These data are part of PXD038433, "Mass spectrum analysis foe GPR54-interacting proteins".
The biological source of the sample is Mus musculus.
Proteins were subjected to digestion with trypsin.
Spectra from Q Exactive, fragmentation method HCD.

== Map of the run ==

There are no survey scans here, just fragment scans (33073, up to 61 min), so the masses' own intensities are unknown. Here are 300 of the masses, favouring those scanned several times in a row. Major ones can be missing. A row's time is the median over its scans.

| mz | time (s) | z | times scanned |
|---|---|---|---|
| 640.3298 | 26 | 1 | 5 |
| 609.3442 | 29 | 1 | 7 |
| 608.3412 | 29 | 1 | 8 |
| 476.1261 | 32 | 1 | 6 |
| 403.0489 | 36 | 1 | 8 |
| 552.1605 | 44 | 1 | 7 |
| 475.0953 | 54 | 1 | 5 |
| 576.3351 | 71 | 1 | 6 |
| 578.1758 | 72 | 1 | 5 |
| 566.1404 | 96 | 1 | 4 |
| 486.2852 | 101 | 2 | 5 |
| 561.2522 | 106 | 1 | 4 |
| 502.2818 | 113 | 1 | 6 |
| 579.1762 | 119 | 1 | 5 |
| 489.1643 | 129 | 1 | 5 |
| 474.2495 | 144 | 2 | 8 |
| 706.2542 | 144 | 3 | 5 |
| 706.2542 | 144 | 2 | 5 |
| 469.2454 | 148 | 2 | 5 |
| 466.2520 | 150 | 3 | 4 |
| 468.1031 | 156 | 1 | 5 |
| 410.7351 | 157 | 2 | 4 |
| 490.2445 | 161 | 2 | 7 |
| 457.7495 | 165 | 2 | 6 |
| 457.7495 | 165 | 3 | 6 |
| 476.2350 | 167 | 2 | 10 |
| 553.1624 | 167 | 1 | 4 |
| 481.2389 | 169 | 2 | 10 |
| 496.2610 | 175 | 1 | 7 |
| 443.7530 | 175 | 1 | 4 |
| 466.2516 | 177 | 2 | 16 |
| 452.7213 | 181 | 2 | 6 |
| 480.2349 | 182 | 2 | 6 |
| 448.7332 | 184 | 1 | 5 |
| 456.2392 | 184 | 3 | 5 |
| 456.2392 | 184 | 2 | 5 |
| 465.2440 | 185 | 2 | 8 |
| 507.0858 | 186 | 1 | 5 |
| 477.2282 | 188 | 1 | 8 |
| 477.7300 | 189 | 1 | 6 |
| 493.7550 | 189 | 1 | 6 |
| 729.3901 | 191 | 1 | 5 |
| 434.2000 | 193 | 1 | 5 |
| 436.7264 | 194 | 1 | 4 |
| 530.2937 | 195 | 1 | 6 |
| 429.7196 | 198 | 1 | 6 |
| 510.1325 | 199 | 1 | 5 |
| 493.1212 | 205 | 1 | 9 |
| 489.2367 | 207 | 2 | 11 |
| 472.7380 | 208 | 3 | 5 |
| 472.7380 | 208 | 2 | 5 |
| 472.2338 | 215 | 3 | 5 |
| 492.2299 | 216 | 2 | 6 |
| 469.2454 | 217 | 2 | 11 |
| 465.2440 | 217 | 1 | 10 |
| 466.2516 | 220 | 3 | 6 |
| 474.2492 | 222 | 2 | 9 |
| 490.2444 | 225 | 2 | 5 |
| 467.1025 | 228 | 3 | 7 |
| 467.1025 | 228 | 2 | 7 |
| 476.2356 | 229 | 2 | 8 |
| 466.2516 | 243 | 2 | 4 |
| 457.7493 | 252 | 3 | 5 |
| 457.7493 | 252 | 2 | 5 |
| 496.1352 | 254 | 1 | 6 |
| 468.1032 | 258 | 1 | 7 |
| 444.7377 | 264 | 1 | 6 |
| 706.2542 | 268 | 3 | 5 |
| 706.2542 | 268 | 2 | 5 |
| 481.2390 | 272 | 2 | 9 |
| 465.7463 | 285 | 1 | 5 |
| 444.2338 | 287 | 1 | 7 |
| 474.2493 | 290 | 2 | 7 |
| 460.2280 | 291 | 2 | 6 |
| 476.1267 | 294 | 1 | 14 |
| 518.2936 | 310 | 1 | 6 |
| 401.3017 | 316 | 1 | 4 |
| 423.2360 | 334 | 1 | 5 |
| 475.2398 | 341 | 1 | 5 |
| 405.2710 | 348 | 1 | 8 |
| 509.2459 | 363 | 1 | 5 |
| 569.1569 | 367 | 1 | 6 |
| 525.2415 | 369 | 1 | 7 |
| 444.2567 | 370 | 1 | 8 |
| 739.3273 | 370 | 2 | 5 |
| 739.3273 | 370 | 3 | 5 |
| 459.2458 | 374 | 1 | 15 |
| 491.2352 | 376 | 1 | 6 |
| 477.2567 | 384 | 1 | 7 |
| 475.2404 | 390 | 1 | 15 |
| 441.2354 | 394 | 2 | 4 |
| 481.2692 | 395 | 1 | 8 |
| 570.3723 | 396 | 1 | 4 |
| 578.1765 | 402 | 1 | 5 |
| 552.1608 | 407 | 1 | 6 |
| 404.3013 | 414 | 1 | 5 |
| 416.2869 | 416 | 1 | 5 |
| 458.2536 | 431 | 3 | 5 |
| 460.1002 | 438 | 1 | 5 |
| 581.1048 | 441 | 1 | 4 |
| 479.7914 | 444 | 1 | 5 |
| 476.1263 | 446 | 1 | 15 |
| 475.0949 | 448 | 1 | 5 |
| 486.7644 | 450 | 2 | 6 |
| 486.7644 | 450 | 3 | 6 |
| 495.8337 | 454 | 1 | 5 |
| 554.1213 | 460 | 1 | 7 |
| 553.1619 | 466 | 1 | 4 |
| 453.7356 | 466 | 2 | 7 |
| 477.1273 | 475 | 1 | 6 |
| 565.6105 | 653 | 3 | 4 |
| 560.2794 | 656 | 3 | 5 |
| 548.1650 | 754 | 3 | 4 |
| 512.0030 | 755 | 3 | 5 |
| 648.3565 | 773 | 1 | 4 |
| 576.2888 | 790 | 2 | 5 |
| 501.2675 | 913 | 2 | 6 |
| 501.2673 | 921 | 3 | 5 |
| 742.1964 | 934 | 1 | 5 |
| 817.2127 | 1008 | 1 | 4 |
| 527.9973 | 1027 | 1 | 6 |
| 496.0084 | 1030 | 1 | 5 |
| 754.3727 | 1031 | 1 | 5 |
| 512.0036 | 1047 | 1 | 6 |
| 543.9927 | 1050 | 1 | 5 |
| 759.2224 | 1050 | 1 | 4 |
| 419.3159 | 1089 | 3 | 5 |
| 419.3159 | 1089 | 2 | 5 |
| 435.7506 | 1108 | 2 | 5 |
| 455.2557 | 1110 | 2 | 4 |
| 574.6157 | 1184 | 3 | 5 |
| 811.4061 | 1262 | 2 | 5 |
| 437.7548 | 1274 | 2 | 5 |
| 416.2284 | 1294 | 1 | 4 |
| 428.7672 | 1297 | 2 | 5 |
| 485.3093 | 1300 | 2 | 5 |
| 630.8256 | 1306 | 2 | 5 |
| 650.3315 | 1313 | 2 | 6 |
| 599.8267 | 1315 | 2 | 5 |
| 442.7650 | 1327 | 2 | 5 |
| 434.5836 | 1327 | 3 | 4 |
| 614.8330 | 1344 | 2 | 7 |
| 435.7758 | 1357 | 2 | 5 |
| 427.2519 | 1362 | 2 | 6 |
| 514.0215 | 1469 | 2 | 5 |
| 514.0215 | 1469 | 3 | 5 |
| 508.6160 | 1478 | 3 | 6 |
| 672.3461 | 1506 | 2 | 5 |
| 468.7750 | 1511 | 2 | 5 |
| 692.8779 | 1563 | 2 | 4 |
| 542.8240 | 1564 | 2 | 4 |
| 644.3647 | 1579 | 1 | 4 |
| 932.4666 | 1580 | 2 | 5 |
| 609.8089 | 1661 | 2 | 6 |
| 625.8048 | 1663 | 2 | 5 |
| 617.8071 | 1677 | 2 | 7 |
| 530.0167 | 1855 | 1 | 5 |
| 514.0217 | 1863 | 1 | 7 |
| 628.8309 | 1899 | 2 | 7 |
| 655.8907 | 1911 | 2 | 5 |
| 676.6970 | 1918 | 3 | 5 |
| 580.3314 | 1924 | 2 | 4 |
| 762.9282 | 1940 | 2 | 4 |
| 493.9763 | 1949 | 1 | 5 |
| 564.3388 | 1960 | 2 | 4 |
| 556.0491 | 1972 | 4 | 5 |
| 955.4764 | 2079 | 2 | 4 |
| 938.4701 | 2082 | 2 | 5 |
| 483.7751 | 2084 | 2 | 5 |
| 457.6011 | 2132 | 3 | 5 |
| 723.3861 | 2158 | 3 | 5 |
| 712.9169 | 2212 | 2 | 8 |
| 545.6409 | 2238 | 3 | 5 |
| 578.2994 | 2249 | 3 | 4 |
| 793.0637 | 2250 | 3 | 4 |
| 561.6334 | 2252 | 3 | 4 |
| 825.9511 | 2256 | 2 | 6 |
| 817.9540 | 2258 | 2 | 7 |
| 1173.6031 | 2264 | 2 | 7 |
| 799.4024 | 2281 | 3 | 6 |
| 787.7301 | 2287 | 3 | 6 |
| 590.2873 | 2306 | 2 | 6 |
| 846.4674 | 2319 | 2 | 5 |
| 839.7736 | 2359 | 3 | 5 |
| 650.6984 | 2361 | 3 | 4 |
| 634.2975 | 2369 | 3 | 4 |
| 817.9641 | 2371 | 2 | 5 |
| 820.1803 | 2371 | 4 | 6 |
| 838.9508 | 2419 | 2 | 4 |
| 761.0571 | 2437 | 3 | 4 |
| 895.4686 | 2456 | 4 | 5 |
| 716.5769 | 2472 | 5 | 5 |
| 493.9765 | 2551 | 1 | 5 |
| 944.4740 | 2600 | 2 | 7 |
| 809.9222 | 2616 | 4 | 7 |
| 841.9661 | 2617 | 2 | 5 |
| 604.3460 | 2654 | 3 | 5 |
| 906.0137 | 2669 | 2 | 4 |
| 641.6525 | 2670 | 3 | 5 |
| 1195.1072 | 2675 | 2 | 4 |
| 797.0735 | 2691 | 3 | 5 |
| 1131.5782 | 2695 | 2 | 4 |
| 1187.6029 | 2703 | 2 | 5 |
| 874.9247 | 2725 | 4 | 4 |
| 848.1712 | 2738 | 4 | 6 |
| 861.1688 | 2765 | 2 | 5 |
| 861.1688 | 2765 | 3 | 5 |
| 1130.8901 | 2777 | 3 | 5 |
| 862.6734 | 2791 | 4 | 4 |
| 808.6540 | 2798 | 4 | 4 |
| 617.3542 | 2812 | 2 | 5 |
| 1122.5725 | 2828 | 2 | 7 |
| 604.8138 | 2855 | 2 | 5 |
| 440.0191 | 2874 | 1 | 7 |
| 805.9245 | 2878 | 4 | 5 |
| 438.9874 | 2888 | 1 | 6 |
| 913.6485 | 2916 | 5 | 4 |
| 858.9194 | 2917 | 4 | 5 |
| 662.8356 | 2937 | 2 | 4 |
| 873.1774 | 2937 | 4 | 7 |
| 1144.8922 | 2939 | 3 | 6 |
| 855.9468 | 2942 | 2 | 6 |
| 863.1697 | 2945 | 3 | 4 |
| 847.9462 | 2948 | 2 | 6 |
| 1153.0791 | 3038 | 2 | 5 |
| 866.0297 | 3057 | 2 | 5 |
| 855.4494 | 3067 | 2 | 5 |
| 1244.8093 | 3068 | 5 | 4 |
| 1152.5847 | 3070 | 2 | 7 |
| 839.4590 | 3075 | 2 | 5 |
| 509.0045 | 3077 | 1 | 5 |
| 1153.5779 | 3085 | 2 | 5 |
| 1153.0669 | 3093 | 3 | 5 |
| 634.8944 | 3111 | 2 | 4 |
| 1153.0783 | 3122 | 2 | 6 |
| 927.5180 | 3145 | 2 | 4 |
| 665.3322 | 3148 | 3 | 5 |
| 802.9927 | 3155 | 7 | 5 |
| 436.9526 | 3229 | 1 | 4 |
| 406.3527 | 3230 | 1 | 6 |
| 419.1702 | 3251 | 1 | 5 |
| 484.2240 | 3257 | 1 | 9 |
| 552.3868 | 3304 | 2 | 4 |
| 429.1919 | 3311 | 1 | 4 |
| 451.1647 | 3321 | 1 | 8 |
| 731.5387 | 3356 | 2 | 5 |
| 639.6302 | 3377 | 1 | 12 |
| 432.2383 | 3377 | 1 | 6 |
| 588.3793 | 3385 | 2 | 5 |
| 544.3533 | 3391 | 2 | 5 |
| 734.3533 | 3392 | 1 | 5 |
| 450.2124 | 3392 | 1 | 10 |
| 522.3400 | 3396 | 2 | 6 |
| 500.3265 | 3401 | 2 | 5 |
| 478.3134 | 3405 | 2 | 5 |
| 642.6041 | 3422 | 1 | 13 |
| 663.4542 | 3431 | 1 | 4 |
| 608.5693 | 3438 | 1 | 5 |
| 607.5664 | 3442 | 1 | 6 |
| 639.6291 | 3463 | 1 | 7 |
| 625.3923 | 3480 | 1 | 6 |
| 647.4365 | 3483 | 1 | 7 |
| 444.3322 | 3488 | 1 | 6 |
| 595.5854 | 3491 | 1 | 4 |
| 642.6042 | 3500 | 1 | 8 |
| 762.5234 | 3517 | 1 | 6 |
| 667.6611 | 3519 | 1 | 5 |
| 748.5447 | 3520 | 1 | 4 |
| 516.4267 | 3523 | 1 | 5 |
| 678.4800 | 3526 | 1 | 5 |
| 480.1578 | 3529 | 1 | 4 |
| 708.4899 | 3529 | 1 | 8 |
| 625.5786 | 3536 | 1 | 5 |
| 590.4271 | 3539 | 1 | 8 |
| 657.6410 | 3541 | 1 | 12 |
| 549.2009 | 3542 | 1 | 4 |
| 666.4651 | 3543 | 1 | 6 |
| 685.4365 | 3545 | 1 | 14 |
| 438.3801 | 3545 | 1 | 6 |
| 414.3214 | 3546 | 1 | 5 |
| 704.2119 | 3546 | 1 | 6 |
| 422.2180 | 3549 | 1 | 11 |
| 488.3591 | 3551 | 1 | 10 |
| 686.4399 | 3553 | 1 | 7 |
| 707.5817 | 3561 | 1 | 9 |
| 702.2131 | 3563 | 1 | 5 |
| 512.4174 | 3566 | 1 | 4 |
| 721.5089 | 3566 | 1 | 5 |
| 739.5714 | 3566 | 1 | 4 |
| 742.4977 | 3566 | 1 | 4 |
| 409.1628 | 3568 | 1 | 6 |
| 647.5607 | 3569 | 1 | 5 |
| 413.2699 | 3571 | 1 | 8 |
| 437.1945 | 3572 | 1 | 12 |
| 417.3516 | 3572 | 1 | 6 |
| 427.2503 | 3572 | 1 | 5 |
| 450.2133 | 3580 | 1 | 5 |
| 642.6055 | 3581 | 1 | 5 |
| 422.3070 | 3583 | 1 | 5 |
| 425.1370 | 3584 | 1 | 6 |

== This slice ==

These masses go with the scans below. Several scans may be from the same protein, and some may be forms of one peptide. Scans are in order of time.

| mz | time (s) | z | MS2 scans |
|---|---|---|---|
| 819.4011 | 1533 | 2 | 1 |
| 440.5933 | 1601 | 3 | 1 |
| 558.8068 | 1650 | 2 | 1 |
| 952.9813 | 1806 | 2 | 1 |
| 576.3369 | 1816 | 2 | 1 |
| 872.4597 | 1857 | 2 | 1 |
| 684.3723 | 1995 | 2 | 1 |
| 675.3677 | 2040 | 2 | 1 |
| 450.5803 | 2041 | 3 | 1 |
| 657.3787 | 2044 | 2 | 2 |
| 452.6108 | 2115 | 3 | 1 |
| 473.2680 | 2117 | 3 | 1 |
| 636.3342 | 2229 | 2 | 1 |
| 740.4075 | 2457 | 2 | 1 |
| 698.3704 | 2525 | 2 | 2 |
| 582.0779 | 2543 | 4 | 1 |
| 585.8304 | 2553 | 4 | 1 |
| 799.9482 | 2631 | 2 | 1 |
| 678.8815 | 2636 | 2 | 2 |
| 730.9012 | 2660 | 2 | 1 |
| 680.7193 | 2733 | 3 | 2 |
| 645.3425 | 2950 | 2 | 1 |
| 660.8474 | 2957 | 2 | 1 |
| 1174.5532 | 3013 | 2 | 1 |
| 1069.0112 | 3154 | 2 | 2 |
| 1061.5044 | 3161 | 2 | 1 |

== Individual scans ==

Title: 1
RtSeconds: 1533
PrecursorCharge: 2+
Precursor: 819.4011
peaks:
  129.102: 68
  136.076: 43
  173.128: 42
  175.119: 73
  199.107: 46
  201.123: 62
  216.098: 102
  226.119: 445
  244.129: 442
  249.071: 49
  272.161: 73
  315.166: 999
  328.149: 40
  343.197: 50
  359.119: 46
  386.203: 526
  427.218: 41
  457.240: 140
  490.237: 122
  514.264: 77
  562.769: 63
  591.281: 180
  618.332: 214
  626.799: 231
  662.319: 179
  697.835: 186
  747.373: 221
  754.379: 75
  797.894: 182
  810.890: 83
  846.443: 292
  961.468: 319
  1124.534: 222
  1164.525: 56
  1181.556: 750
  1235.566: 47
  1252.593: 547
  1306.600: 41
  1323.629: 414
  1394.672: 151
Assignments:
136.076  imm(Y)
175.119  y1
226.119  b2-H2O
244.129  b2
315.166  b3
386.203  b4
457.240  b5
490.237  y4
514.264  b6
562.769  y9 2+
591.281  y10 2+
618.332  y5
626.799  y11 2+
662.319  y12 2+
697.835  y13 2+
747.373  y6
754.379  y14 2+
810.890  p-NH3 2+
846.443  y7
961.468  y8
1124.534  y9
1164.525  y10-NH3
1181.556  y10
1235.566  y11-NH3
1252.593  y11
1306.600  y12-NH3
1323.629  y12
1394.672  y13
Best candidate: [+43.0058]-SLAAAGYDVEKNNSR
P(correct): 90%
Protein: Histone H1.1 (H1-1, P43275)

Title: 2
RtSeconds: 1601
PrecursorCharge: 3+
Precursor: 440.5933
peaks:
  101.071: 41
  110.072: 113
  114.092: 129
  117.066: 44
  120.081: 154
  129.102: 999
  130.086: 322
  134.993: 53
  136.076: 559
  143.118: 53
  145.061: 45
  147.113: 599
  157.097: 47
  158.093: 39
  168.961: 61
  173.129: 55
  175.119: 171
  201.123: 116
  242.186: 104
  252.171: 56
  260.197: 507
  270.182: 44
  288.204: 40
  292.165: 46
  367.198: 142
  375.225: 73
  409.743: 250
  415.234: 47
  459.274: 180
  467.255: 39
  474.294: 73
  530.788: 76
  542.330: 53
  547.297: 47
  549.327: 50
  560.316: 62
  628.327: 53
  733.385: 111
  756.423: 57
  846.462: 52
Assignments:
114.092  a1
129.102  y1-H2O
130.086  y1-NH3
136.076  imm(Y)
147.113  y1
242.186  y2-H2O
260.197  y2
292.165  int YK
367.198  b6 2+
375.225  y3
415.234  b3-H2O
474.294  y4
530.788  b9 2+
733.385  b6
Best candidate: [+27.9949]-IYKKGDIVDIK
P(correct): 70%
Alternatives: none of these 30%
Protein: Large ribosomal subunit protein eL21 (Rpl21, O09167), if the peptide is right

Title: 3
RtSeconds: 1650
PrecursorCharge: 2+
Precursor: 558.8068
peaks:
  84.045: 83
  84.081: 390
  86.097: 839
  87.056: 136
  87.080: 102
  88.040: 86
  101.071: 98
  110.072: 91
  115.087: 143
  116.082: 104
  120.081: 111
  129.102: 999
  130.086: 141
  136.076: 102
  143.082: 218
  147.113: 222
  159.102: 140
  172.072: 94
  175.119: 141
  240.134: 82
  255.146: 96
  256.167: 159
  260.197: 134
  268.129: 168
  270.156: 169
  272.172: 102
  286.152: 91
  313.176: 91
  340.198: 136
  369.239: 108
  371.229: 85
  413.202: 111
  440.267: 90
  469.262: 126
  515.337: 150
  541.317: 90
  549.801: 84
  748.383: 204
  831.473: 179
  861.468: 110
Assignments:
84.045  imm(E-H2O)
84.081  imm(K-NH3)
86.097  imm(L/I)
101.071  imm(Q)
129.102  y1-H2O
130.086  y1-NH3
147.113  y1
260.197  y2
268.129  b2-H2O
371.229  y3-NH3
549.801  p-H2O 2+
831.473  y7
Best candidate: [+27.9949]-EKGTWVQLK
P(correct): 30%
Alternatives: EK[+27.9949]GTWVQLK 5%; none of these 65%
Protein: Large ribosomal subunit protein eL21 (Rpl21, O09167), if the peptide is right

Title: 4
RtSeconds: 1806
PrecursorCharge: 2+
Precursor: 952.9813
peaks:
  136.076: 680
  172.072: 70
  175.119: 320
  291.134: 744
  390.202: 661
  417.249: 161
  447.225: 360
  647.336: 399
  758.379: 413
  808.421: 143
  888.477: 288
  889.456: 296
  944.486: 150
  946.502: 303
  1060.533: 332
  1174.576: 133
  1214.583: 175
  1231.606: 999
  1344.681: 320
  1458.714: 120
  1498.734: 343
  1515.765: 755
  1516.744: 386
Assignments:
136.076  imm(Y)
172.072  int GN
175.119  y1
291.134  b2
390.202  b3
417.249  y3
447.225  b4
647.336  y5
758.379  y14 2+
889.456  y7
946.502  y8
1060.533  y9
1174.576  y10
1214.583  y11-NH3
1231.606  y11
1344.681  y12
1458.714  y13
1498.734  y14-NH3
1515.765  y14
Best candidate: [+27.9949]-VYVGNLGNNGNKTELER
P(correct): 90%
Protein: Serine/arginine-rich splicing factor 3 (Srsf3, P84104)

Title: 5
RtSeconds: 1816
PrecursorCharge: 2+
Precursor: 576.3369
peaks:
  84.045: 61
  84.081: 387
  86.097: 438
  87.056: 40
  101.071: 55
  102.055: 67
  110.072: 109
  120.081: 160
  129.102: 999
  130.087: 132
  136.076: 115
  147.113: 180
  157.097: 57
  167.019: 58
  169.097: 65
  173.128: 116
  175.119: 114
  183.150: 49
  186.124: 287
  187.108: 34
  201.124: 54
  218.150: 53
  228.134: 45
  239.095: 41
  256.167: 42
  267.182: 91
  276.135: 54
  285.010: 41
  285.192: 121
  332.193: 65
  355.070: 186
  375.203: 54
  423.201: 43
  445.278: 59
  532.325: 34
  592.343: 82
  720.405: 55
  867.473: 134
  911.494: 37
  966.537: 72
Assignments:
84.045  imm(Q-NH3)
84.081  imm(K-NH3)
86.097  imm(L/I)
87.056  imm(N)
101.071  imm(Q)
120.081  imm(F)
129.102  y1-H2O
130.087  y1-NH3
147.113  y1
169.097  b2-NH3
186.124  b2
201.124  y2-NH3
218.150  y2
228.134  int LN
267.182  b3-H2O
276.135  int FQ
285.192  b3
332.193  y3
375.203  int VFQ
423.201  int FQF
445.278  y4
592.343  y5
720.405  y6
867.473  y7
966.537  y8
Best candidate: GKVFQFLNAK
P(correct): 99%
Protein: Large ribosomal subunit protein eL24 (Rpl24, Q8BP67)

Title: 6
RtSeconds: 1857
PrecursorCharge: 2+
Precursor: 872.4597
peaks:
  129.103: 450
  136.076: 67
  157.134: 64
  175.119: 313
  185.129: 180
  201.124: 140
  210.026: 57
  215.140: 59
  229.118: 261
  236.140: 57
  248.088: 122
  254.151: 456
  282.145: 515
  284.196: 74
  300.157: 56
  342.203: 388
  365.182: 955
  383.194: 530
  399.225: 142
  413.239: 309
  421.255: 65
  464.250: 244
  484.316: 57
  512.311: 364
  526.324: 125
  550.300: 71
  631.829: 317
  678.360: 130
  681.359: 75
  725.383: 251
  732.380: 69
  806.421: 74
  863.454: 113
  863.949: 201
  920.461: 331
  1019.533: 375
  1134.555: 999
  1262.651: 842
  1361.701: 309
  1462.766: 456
Assignments:
175.119  y1
201.124  int VT
254.151  a3
282.145  b3
365.182  b4-H2O
383.194  b4
421.255  y3
464.250  b5-H2O
550.300  y4
631.829  y10 2+
678.360  y5
681.359  y11 2+
725.383  b7
806.421  y6
863.454  p-H2O 2+
863.949  p-NH3 2+
920.461  y7
1019.533  y8
1134.555  y9
1262.651  y10
1462.766  y12
Best candidate: [+27.9949]-PGVTVKDVNQQEFVR
P(correct): 90%
Protein: Small ribosomal subunit protein eS19 (Rps19, Q9CZX8)

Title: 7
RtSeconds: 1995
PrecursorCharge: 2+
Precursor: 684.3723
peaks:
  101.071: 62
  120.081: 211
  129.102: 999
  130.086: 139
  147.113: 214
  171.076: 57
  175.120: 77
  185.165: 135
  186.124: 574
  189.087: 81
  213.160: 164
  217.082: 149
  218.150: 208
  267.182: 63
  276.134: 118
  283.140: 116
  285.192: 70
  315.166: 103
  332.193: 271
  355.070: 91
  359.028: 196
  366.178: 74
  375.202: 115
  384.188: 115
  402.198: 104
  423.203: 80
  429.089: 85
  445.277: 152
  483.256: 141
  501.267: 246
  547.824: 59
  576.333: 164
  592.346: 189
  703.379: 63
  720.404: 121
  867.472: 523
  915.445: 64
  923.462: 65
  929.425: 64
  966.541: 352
Against scan 5, the neutral mass is about 216.07 Da heavier. Shared peaks include scan 5's y1, y2, y3, y4, y5, y6, y7 and y8. Moved by the same mass: that scan's b2 to 402.198 (b4 here), b3 to 501.267 (b5 here).
Assignments:
101.071  imm(Q)
120.081  imm(F)
129.102  y1-H2O
130.086  y1-NH3
147.113  y1
186.124  int GK
189.087  a2
217.082  b2
218.150  y2
276.134  int FQ
285.192  int GKV
315.166  y3-NH3
332.193  y3
375.202  int VFQ
384.188  b4-H2O
402.198  b4
423.203  int FQF
445.277  y4
483.256  b5-H2O
501.267  b5
547.824  y9 2+
576.333  y10 2+
592.346  y5
703.379  y6-NH3
720.404  y6
867.472  y7
923.462  b8
966.541  y8
Best candidate: TDGKVFQFLNAK
P(correct): 99%
Protein: Large ribosomal subunit protein eL24 (Rpl24, Q8BP67)

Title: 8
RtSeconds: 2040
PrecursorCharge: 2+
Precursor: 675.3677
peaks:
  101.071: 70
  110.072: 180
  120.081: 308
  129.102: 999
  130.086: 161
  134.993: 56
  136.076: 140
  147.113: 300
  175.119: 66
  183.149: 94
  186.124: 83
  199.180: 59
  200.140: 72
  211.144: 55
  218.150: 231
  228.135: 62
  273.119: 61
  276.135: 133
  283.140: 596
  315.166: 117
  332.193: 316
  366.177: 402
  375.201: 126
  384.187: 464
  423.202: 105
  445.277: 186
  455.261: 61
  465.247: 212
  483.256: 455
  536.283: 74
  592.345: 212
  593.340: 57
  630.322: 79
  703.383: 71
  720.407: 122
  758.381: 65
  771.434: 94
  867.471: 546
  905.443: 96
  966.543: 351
Compared with scan 7, the neutral mass is about 18.01 Da lighter. Shared peaks include that scan's y1, y2, y3, y4, y5, y6, y7 and y8. Shifted by that mass: that scan's b4 to 384.187, b5 to 483.256, b8 to 905.443.
Assignments:
101.071  imm(Q)
120.081  imm(F)
129.102  y1-H2O
130.086  y1-NH3
147.113  y1
186.124  int GK
200.140  y2-H2O
218.150  y2
228.135  int LN
276.135  int FQ
283.140  int D[-18.0106]GK
315.166  y3-NH3
332.193  y3
366.177  b4-H2O
375.201  int VFQ
384.187  b4
423.202  int FQF
445.277  y4
455.261  a5
465.247  b5-H2O
483.256  b5
536.283  int FQFL
592.345  y5
630.322  b6
703.383  y6-NH3
720.407  y6
758.381  b7
867.471  y7
905.443  b8
966.543  y8
Best candidate: TD[-18.0106]GKVFQFLNAK
P(correct): 65%
Alternatives: T[-18.0106]DGKVFQFLNAK 25%
Protein: Large ribosomal subunit protein eL24 (Rpl24, Q8BP67)

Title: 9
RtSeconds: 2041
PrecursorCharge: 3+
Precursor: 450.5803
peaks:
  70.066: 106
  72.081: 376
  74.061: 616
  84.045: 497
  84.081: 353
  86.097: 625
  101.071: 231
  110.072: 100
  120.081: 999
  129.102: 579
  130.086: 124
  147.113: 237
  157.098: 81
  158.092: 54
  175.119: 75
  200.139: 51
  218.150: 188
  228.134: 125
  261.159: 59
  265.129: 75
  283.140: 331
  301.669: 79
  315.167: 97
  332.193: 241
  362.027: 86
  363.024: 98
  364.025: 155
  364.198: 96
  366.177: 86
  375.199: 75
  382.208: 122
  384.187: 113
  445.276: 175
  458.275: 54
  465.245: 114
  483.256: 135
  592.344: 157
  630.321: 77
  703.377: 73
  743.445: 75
Relative to scan 7, this peptide measures about 18.01 Da lighter. Shared peaks include scan 7's y1, y2, y3, y4 and y5. Shifted by that mass: that scan's b4 to 384.187, b5 to 483.256.
Assignments:
72.081  imm(V)
74.061  y1 2+
84.045  imm(Q-NH3)
84.081  imm(K-NH3)
86.097  imm(L/I)
101.071  imm(Q)
120.081  imm(F)
129.102  y1-H2O
130.086  y1-NH3
147.113  y1
200.139  y2-H2O
218.150  y2
228.134  int LN
261.159  int FL
283.140  int D[-18.0106]GK
315.167  y3-NH3
332.193  y3
366.177  b4-H2O
375.199  int VFQ
382.208  int D[-18.0106]GKV
384.187  b4
445.276  y4
465.245  b5-H2O
483.256  b5
592.344  y5
630.321  b6
703.377  y6-NH3
Best candidate: TD[-18.0106]GKVFQFLNAK
P(correct): 60%
Alternatives: T[-18.0106]DGKVFQFLNAK 25%
Protein: Large ribosomal subunit protein eL24 (Rpl24, Q8BP67)

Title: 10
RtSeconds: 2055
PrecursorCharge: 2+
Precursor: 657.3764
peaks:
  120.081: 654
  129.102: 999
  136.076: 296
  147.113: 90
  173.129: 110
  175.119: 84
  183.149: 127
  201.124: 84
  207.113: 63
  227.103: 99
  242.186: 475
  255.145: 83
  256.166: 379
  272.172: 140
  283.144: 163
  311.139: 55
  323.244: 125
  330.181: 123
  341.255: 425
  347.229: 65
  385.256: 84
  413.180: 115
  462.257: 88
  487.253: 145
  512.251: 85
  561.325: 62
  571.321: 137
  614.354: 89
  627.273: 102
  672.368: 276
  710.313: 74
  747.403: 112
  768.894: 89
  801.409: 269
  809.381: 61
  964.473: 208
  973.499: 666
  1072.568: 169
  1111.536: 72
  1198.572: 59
Assignments:
129.102  y1-H2O
147.113  y1
242.186  b2
323.244  b3-H2O
341.255  b3
347.229  y3
413.180  int PEW
462.257  y4
487.253  y8 2+
512.251  int VPEW
561.325  y5
627.273  int PEWVD
747.403  y6
973.499  y8
1072.568  y9
Best candidate: LKVPEWVDTVK
P(correct): 99%
Protein: Small ribosomal subunit protein eS19 (Rps19, Q9CZX8)
Probable second peptide in the scan: LSFYETGEIPR, charge 2, m/z 656.33; its peaks: y1 175.119, b2 201.124, y2 272.172, y3 385.256, y5 571.321, y6 672.368, y7 801.409, y8 964.473, y9 1111.536, y10 1198.572

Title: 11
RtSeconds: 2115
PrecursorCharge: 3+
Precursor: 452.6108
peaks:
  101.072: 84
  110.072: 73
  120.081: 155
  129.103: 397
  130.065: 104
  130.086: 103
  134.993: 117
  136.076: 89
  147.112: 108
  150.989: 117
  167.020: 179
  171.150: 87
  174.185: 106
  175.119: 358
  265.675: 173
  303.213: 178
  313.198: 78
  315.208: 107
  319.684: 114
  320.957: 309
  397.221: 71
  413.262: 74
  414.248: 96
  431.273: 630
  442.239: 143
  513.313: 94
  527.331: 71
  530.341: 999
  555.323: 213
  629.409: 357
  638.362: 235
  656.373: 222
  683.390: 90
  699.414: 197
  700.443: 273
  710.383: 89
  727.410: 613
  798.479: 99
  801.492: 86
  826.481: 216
Assignments:
129.103  y1-H2O
130.086  y1-NH3
147.112  y1
265.675  y5 2+
315.208  y6 2+
319.684  b6-H2O 2+
413.262  y4-H2O
414.248  y4-NH3
431.273  y4
513.313  y5-NH3
527.331  b5
530.341  y5
629.409  y6
638.362  b6-H2O
656.373  b6
699.414  a7
700.443  y7
710.383  b7-NH3
727.410  b7
798.479  a8
826.481  b8
Best candidate: AVRLSEAVVARGK
P(correct): 99%
Protein: N-terminal amino-acid N(alpha)-acetyltransferase NatA (Naa10, B1AUZ1)

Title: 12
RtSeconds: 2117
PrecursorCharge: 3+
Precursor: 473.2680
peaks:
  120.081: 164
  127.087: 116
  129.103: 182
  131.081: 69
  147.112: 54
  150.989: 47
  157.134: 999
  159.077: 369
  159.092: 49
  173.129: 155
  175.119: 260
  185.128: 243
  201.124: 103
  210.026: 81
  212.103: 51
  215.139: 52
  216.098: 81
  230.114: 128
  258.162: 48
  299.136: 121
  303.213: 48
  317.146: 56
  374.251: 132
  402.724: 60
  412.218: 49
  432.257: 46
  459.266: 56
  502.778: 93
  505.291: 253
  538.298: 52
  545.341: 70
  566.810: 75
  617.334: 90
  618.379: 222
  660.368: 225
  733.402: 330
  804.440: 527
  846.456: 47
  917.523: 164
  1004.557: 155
Assignments:
131.081  int TG-CO
157.134  a2
159.077  int TG
173.129  int SL-CO
175.119  y1
185.128  b2
201.124  int SL
212.103  int TGA-H2O
215.139  int IT
216.098  int GAS
230.114  int TGA
303.213  y2
317.146  int TGAS
374.251  y3
402.724  y7 2+
459.266  y8 2+
502.778  y9 2+
505.291  y4
538.298  y10 2+
566.810  y11 2+
617.334  y12 2+
618.379  y5
733.402  y6
804.440  y7
917.523  y8
1004.557  y9
Best candidate: AITGASLADIMAKR
P(correct): 99%
Protein: Large ribosomal subunit protein eL24 (Rpl24, Q8BP67)

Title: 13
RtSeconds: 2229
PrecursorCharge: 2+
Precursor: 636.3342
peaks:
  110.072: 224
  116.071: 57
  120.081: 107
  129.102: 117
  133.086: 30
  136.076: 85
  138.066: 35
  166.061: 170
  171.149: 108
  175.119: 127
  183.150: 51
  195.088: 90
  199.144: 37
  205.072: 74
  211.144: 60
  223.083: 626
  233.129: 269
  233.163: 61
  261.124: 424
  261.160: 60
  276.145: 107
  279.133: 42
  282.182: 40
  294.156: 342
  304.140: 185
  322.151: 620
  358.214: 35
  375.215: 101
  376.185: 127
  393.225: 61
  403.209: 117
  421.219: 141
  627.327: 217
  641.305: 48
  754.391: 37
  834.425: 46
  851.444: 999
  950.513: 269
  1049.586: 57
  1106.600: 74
Assignments:
110.072  imm(H)
136.076  imm(Y)
138.066  a1
166.061  b1
171.149  int VV-CO
175.119  y1
183.150  int PL-CO
195.088  a2
199.144  int VV
205.072  b2-H2O
211.144  int PL
223.083  b2
282.182  int PLA
294.156  a3
304.140  b3-H2O
322.151  b3
393.225  a4
403.209  b4-H2O
421.219  b4
627.327  p-H2O 2+
641.305  y5
754.391  y6
834.425  y7-NH3
851.444  y7
950.513  y8
1049.586  y9
1106.600  y10
Best candidate: [+27.9949]-HGVVPLATYMR
P(correct): 85%
Alternatives: none of these 15%
Protein: Large ribosomal subunit protein eL21 (Rpl21, O09167)

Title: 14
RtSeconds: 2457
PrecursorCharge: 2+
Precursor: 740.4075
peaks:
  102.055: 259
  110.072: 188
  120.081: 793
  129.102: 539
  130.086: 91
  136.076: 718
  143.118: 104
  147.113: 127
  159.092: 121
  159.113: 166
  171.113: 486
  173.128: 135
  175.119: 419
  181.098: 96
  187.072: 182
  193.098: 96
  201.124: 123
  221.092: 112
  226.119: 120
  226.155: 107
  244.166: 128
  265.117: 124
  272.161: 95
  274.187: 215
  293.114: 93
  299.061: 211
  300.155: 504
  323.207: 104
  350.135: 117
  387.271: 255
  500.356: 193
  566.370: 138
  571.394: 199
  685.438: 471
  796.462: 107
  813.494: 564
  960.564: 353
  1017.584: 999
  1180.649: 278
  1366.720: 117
Assignments:
102.055  imm(E)
120.081  imm(F)
136.076  imm(Y)
143.118  a2
171.113  b2
175.119  y1
187.072  int GE
193.098  int YG-CO
221.092  int YG
265.117  int EY-CO
272.161  a3
274.187  y2
293.114  int EY
300.155  b3
350.135  int GEY
387.271  y3
500.356  y4
571.394  y5
685.438  y6
796.462  y7-NH3
813.494  y7
960.564  y8
1017.584  y9
1180.649  y10
1366.720  y12
Best candidate: LGEYGFQNALIVR
P(correct): 98%
Protein: Albumin (ALB, P02769, Bos taurus), a common contaminant

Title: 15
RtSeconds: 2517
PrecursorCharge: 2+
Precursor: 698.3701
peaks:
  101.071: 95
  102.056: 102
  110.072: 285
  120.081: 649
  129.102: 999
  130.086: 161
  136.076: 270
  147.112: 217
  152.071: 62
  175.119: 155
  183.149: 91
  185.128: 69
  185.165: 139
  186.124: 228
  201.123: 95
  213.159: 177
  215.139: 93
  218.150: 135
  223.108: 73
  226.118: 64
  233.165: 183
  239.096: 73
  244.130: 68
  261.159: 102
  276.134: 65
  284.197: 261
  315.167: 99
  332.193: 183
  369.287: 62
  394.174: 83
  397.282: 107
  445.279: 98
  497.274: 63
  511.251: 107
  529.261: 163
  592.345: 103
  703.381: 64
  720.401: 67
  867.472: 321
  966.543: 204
Compared with scan 7, the neutral mass is about 28.00 Da heavier. Shared peaks include that scan's y1, y2, y3, y4, y5, y6, y7 and y8. Shifted by that mass: that scan's b5 to 529.261.
Assignments:
101.071  imm(Q)
102.056  a1
120.081  imm(F)
129.102  y1-H2O
130.086  y1-NH3
147.112  y1
186.124  int GK
201.123  y2-NH3
218.150  y2
233.165  int FL-CO
261.159  int FL
276.134  int FQ
315.167  y3-NH3
332.193  y3
445.279  y4
511.251  b5-H2O
529.261  b5
592.345  y5
703.381  y6-NH3
720.401  y6
867.472  y7
966.543  y8
Best candidate: [+27.9949]-TDGKVFQFLNAK
P(correct): 85%
Alternatives: none of these 15%
Protein: Large ribosomal subunit protein eL24 (Rpl24, Q8BP67)

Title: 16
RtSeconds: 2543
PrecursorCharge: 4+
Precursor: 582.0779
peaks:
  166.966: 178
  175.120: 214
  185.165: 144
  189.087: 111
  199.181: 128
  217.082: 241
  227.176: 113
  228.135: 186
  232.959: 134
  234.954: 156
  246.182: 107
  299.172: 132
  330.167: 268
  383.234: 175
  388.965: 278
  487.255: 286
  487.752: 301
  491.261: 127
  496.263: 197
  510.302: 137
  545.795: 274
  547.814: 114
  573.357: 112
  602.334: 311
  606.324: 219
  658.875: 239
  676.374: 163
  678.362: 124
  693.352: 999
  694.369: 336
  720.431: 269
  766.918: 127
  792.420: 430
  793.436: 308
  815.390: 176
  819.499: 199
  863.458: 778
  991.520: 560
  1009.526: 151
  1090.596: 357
Assignments:
175.120  y1
189.087  int SE-CO
199.181  int LI-CO
217.082  int SE
227.176  int LI
228.135  int VQ
299.172  int VQA
330.167  int SEL
487.255  y9-H2O 2+
487.752  y9-NH3 2+
496.263  y9 2+
510.302  b5
545.795  y10 2+
602.334  y11 2+
606.324  y5
658.875  y12 2+
676.374  b7-H2O
693.352  y6
766.918  y14 2+
792.420  y7
863.458  y8
991.520  y9
1009.526  b10
1090.596  y10
Best candidate: KK[+27.9949]PAGPSVSELIVQAVSSSKER
P(correct): 35%
Alternatives: [+27.9949]-KKPAGPSVSELIVQAVSSSKER 35%; K[+27.9949]KPAGPSVSELIVQAVSSSKER 15%; none of these 15%
Protein: Histone H1.1 (H1-1, P43275)

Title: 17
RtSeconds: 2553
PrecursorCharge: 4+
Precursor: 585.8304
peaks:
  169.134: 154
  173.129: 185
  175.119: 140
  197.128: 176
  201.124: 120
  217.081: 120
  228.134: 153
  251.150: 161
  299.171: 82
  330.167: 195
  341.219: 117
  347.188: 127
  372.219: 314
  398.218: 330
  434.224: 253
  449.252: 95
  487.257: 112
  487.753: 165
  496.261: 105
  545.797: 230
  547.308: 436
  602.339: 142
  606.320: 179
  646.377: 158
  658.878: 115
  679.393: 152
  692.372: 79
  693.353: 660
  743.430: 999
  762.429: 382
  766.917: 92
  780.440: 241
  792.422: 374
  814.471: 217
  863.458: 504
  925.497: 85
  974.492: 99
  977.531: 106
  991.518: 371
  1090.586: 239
Assignments:
175.119  y1
217.081  int SE
228.134  int VQ
299.171  b9 3+
330.167  int SEL
341.219  int IVQ
487.257  y9-H2O 2+
487.753  y9-NH3 2+
496.261  y9 2+
545.797  y10 2+
602.339  y11 2+
606.320  y5
658.878  y12 2+
692.372  b7-NH3
693.353  y6
766.917  y14 2+
792.422  y7
863.458  y8
974.492  y9-NH3
991.518  y9
1090.586  y10
Best candidate: [+43.0058]-KKPAGPSVSELIVQAVSSSKER
P(correct): 70%
Alternatives: KK[+43.0058]PAGPSVSELIVQAVSSSKER 5%; none of these 25%
Protein: Histone H1.1 (H1-1, P43275), if the peptide is right

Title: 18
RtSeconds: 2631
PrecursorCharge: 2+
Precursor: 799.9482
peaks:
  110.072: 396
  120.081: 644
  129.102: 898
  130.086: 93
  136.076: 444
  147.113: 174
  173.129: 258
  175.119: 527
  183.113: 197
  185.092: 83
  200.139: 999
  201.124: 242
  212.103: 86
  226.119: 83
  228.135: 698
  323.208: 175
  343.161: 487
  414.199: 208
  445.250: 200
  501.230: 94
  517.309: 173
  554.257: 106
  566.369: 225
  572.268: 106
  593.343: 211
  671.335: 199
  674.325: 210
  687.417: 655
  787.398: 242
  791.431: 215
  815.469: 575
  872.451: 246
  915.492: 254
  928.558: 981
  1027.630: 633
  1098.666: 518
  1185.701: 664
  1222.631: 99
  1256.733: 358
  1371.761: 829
Assignments:
175.119  y1
200.139  a2
228.135  b2
343.161  b3
414.199  b4
501.230  b5
517.309  y4
554.257  b6-H2O
572.268  b6
671.335  b7
687.417  y6
791.431  p-NH3 2+
815.469  y7
928.558  y8
1027.630  y9
1098.666  y10
1185.701  y11
1256.733  y12
1371.761  y13
Best candidate: NLDASAVIQGLVKDR
P(correct): 99%
Protein: WD repeat-containing protein 75 (Wdr75, Q3U821)

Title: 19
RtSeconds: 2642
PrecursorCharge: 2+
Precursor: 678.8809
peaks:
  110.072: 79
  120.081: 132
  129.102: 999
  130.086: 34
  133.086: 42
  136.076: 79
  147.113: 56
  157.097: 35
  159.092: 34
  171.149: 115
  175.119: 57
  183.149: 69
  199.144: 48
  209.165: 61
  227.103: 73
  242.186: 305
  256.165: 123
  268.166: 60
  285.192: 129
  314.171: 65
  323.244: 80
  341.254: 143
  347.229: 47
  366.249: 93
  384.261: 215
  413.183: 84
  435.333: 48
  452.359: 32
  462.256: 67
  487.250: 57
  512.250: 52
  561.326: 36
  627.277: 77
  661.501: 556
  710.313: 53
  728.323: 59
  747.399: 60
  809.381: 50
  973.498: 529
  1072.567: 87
Against scan 10, the neutral mass is about 43.01 Da heavier. Shared peaks include scan 10's y1, y3, y4, y5, y6, y8, y8 2+ and y9. Moved by the same mass: scan 10's b2 to 285.192, b3 to 384.261.
Assignments:
129.102  a1
130.086  y1-NH3
147.113  y1
157.097  b1
159.092  imm(W)
227.103  int PE
268.166  b2-NH3
285.192  b2
347.229  y3
366.249  b3-H2O
384.261  b3
413.183  int PEW
462.256  y4
487.250  y8 2+
512.250  int VPEW
561.326  y5
627.277  int PEWVD
728.323  int PEWVDT
747.399  y6
973.498  y8
1072.567  y9
Best candidate: [+43.0058]-LKVPEWVDTVK
P(correct): 85%
Alternatives: none of these 15%
Protein: Small ribosomal subunit protein eS19 (Rps19, Q9CZX8)

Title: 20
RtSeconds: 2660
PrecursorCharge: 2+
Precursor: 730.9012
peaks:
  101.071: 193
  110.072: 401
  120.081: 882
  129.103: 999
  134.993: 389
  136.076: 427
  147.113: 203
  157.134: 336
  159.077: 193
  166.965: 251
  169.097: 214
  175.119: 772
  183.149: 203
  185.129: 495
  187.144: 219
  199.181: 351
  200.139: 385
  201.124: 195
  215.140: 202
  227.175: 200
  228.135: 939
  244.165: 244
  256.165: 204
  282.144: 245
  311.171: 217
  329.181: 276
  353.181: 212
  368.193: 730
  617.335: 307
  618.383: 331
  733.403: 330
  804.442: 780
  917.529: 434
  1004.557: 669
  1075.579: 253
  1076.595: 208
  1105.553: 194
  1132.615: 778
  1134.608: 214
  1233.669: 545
Against scan 12, the neutral mass is about 43.01 Da heavier. The peaks in common include that scan's y1, y5, y6, y7, y8, y9 and y12 2+. Moved by the same mass: scan 12's b2 to 228.135.
Assignments:
157.134  int LA-CO
159.077  int TG
175.119  y1
185.129  int LA
187.144  int IT-CO
200.139  a2
201.124  int SL
215.140  int IT
228.135  b2
311.171  b3-H2O
329.181  b3
368.193  b4-H2O
617.335  y12 2+
618.383  y5
733.403  y6
804.442  y7
917.529  y8
1004.557  y9
1132.615  y11
1233.669  y12
Best candidate: [+43.0058]-AITGASLADIMAKR
P(correct): 80%
Alternatives: none of these 20%
Protein: Large ribosomal subunit protein eL24 (Rpl24, Q8BP67), if the peptide is right

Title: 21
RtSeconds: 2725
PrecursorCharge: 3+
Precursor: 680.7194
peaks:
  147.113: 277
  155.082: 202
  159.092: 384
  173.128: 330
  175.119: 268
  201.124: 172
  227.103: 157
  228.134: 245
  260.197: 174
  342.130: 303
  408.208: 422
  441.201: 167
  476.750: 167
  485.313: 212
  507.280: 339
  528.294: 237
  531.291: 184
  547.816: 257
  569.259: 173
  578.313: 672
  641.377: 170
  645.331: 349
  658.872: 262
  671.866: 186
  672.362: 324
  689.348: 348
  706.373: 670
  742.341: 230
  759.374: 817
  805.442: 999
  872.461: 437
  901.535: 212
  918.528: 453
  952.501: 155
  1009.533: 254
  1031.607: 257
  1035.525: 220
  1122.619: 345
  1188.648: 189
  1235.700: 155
Assignments:
147.113  y1
155.082  int GP
228.134  int VQ
408.208  y4
507.280  y5
578.313  y6
689.348  y7-NH3
706.373  y7
805.442  y8
918.528  y9
1009.533  b10
1031.607  y10
1122.619  b11
1235.700  b12
Best candidate: K[+27.9949]KPAGPSVSELIVQAVSSSK
P(correct): 15%
Alternatives: [+27.9949]-KKPAGPSVSELIVQAVSSSK 10%; KK[+27.9949]PAGPSVSELIVQAVSSSK 10%; none of these 65%
Protein: Histone H1.1 (H1-1, P43275), if the peptide is right

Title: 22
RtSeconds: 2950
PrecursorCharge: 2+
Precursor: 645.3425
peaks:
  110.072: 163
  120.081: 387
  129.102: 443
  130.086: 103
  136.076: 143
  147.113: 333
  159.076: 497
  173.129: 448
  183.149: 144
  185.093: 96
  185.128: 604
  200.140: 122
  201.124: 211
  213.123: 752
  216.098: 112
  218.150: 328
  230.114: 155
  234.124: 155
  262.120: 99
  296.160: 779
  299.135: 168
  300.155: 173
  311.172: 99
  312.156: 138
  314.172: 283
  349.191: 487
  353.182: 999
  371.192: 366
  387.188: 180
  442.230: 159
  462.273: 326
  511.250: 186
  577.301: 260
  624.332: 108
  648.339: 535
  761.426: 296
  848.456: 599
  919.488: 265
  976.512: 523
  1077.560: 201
Assignments:
129.102  y1-H2O
130.086  y1-NH3
147.113  y1
159.076  int TG
185.128  a2
200.140  y2-H2O
201.124  y2-NH3
213.123  b2
216.098  int GAS
218.150  y2
230.114  int TGA
296.160  b3-H2O
300.155  int LAD
314.172  b3
349.191  y3
353.182  b4-H2O
371.192  b4
387.188  int SLAD
442.230  b5
462.273  y4
511.250  b6-H2O
577.301  y5
624.332  b7-H2O
648.339  y6
761.426  y7
848.456  y8
919.488  y9
976.512  y10
1077.560  y11
Best candidate: [+27.9949]-AITGASLADIMAK
P(correct): 90%
Protein: Large ribosomal subunit protein eL24 (Rpl24, Q8BP67)

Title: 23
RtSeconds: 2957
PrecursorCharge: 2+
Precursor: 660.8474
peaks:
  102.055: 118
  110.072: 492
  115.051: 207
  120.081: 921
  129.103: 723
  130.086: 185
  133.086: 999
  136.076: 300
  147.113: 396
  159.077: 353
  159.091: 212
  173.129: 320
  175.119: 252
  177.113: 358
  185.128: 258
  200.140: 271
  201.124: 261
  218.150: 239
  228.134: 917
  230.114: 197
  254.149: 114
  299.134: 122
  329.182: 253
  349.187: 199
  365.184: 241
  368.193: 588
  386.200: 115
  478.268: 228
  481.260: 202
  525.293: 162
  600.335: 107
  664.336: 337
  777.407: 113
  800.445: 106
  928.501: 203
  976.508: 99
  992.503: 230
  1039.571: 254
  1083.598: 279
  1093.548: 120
Assignments:
115.051  b1
129.103  y1-H2O
130.086  y1-NH3
147.113  y1
200.140  a2
201.124  y2-NH3
218.150  y2
228.134  b2
230.114  int TGA
329.182  b3
365.184  y3
368.193  b4-H2O
386.200  b4
478.268  y4
600.335  y6-CH4SO
664.336  y6
777.407  y7
800.445  y8-CH4SO
992.503  y10
1093.548  y11
Best candidate: [+43.0058]-AITGASLADIM[+15.9949]AK
P(correct): 90%
Protein: Large ribosomal subunit protein eL24 (Rpl24, Q8BP67)

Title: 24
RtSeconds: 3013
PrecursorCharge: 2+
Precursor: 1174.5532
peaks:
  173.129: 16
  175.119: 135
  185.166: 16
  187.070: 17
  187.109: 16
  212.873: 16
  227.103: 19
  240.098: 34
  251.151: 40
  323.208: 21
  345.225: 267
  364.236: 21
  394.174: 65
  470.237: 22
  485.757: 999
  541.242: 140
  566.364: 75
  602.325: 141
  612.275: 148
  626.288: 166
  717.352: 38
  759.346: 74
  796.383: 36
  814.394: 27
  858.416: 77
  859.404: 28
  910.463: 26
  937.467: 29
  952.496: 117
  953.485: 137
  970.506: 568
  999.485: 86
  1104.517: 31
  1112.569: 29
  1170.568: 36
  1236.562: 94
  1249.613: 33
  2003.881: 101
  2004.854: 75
Assignments:
175.119  y1
187.070  int DA
240.098  b2
345.225  y3
394.174  b4
470.237  int PPGFA
541.242  b5
602.325  y6
612.275  b6
626.288  int PRDAAD
717.352  y7
759.346  b7
858.416  b8
952.496  y9-H2O
953.485  y9-NH3
970.506  y9
2003.881  b18
Best candidate: [+27.9949]-NPPGFAFVEFEDPRDAADAVR
P(correct): 90%
Protein: Serine/arginine-rich splicing factor 3 (Srsf3, P84104)

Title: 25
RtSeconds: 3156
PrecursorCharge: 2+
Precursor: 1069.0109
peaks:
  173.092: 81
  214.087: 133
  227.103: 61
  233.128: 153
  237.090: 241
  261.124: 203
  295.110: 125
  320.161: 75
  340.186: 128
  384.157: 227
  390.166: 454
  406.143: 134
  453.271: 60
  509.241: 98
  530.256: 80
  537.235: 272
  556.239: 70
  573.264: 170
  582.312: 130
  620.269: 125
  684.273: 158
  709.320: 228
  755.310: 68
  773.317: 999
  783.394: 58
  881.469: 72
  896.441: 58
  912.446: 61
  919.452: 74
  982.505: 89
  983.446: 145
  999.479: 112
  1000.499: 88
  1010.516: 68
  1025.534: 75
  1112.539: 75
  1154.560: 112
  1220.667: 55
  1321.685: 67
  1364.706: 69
Assignments:
173.092  y2-CH4SO
237.090  y2
320.161  y3-CH4SO
340.186  int PEL
384.157  y3
390.166  int PYE
453.271  int PELL
537.235  int PYEF
556.239  b5-NH3
573.264  b5
582.312  int PELLE
684.273  int PYEFM[+15.9949]
709.320  y6-CH4SO
755.310  y6-H2O
773.317  y6
912.446  b8
919.452  y8-CH4SO
983.446  y8
1025.534  b9
1154.560  b10
1364.706  b12
Best candidate: TNGK[+43.0058]EPELLEPIPYEFM[+15.9949]A
P(correct): 20%
Alternatives: [+43.0058]-TNGKEPELLEPIPYEFM[+15.9949]A 15%; none of these 65%
Protein: Large ribosomal subunit protein eL21 (Rpl21, O09167), if the peptide is right

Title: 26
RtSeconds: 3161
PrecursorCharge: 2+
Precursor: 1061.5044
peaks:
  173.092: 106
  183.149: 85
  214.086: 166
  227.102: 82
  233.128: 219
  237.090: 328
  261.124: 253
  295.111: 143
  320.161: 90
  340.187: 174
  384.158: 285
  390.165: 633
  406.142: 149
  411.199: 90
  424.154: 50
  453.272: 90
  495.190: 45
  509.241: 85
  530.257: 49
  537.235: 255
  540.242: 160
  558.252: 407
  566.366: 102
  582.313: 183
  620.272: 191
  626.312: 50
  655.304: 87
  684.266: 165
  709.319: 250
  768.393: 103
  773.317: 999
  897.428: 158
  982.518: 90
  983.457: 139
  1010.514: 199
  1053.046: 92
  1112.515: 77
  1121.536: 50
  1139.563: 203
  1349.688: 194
Assignments:
173.092  y2-CH4SO
227.102  int EP
233.128  int PY-CO
237.090  y2
261.124  int PY
295.111  int FM[+15.9949]
320.161  y3-CH4SO
340.187  int PEL
384.158  y3
390.165  int PYE
406.142  int EFM[+15.9949]-H2O
411.199  b4-H2O
424.154  int EFM[+15.9949]
453.272  int PELL
495.190  y4-H2O
530.257  a5
537.235  int PYEF
540.242  b5-H2O
558.252  b5
582.313  int PELLE
655.304  b6
684.266  int PYEFM[+15.9949]
709.319  y6-CH4SO
773.317  y6
897.428  b8
982.518  a9
983.457  y8
1010.514  b9
1121.536  b10-H2O
1139.563  b10
1349.688  b12
Best candidate: [+27.9949]-TNGKEPELLEPIPYEFM[+15.9949]A
P(correct): 20%
Alternatives: TNGK[+27.9949]EPELLEPIPYEFM[+15.9949]A 15%; none of these 65%
Protein: Large ribosomal subunit protein eL21 (Rpl21, O09167), if the peptide is right

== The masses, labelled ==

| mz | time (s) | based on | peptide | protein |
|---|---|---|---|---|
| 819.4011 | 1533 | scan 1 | [+43.0058]-SLAAAGYDVEKNNSR | H1-1 |
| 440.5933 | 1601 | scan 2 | [+27.9949]-IYKKGDIVDIK (uncertain) | Rpl21, if the peptide is right |
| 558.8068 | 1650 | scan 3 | [+27.9949]-EKGTWVQLK (only a guess) | Rpl21, if the peptide is right |
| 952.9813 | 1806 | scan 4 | [+27.9949]-VYVGNLGNNGNKTELER | Srsf3 |
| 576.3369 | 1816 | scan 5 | GKVFQFLNAK | Rpl24 |
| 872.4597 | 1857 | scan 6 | [+27.9949]-PGVTVKDVNQQEFVR | Rps19 |
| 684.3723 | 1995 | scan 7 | TDGKVFQFLNAK | Rpl24 |
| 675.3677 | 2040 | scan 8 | TD[-18.0106]GKVFQFLNAK (site uncertain) | Rpl24 |
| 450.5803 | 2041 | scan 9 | TD[-18.0106]GKVFQFLNAK (site uncertain) | Rpl24 |
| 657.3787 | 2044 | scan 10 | LKVPEWVDTVK | Rps19 |
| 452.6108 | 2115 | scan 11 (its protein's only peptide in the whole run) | AVRLSEAVVARGK | Naa10 (rests on one peptide) |
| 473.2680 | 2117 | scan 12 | AITGASLADIMAKR | Rpl24 |
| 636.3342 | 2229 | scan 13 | [+27.9949]-HGVVPLATYMR | Rpl21 |
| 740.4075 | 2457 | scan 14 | LGEYGFQNALIVR | ALB of Bos taurus, a contaminant |
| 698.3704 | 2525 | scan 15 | [+27.9949]-TDGKVFQFLNAK | Rpl24 |
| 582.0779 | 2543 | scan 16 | KK[+27.9949]PAGPSVSELIVQAVSSSKER (site uncertain) | H1-1 |
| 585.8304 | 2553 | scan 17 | [+43.0058]-KKPAGPSVSELIVQAVSSSKER (uncertain) | H1-1, if the peptide is right |
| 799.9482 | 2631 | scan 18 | NLDASAVIQGLVKDR | Wdr75 |
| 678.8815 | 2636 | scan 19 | [+43.0058]-LKVPEWVDTVK | Rps19 |
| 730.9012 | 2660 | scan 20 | [+43.0058]-AITGASLADIMAKR (uncertain) | Rpl24, if the peptide is right |
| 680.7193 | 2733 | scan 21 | K[+27.9949]KPAGPSVSELIVQAVSSSK (only a guess) | H1-1, if the peptide is right |
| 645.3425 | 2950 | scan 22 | [+27.9949]-AITGASLADIMAK | Rpl24 |
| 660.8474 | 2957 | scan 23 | [+43.0058]-AITGASLADIM[+15.9949]AK | Rpl24 |
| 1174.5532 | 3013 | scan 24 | [+27.9949]-NPPGFAFVEFEDPRDAADAVR | Srsf3 |
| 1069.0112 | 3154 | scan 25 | TNGK[+43.0058]EPELLEPIPYEFM[+15.9949]A (only a guess) | Rpl21, if the peptide is right |
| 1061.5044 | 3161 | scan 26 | [+27.9949]-TNGKEPELLEPIPYEFM[+15.9949]A (only a guess) | Rpl21, if the peptide is right |

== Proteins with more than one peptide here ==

- Scans 1 and 16: 2 peptides of Histone H1.1 (H1-1, P43275). These scans cover residues 35-56 and 67-81 of its 213 residues. Scans 17 and 21 may belong here too.
- Scans 4 and 24: 2 peptides of Serine/arginine-rich splicing factor 3 (Srsf3, P84104). These scans cover residues 12-28 and 44-64 of its 164 residues.
- Scans 5, 7, 8, 9, 12, 15, 22 and 23: 4 peptides of Large ribosomal subunit protein eL24 (Rpl24, Q8BP67). These scans cover residues 24-35 and 81-94 of its 157 residues. Scan 20 may belong here too.
- Scans 6, 10 and 19: 2 peptides of Small ribosomal subunit protein eS19 (Rps19, Q9CZX8). These scans cover residues 2-16 and 28-38 of its 145 residues.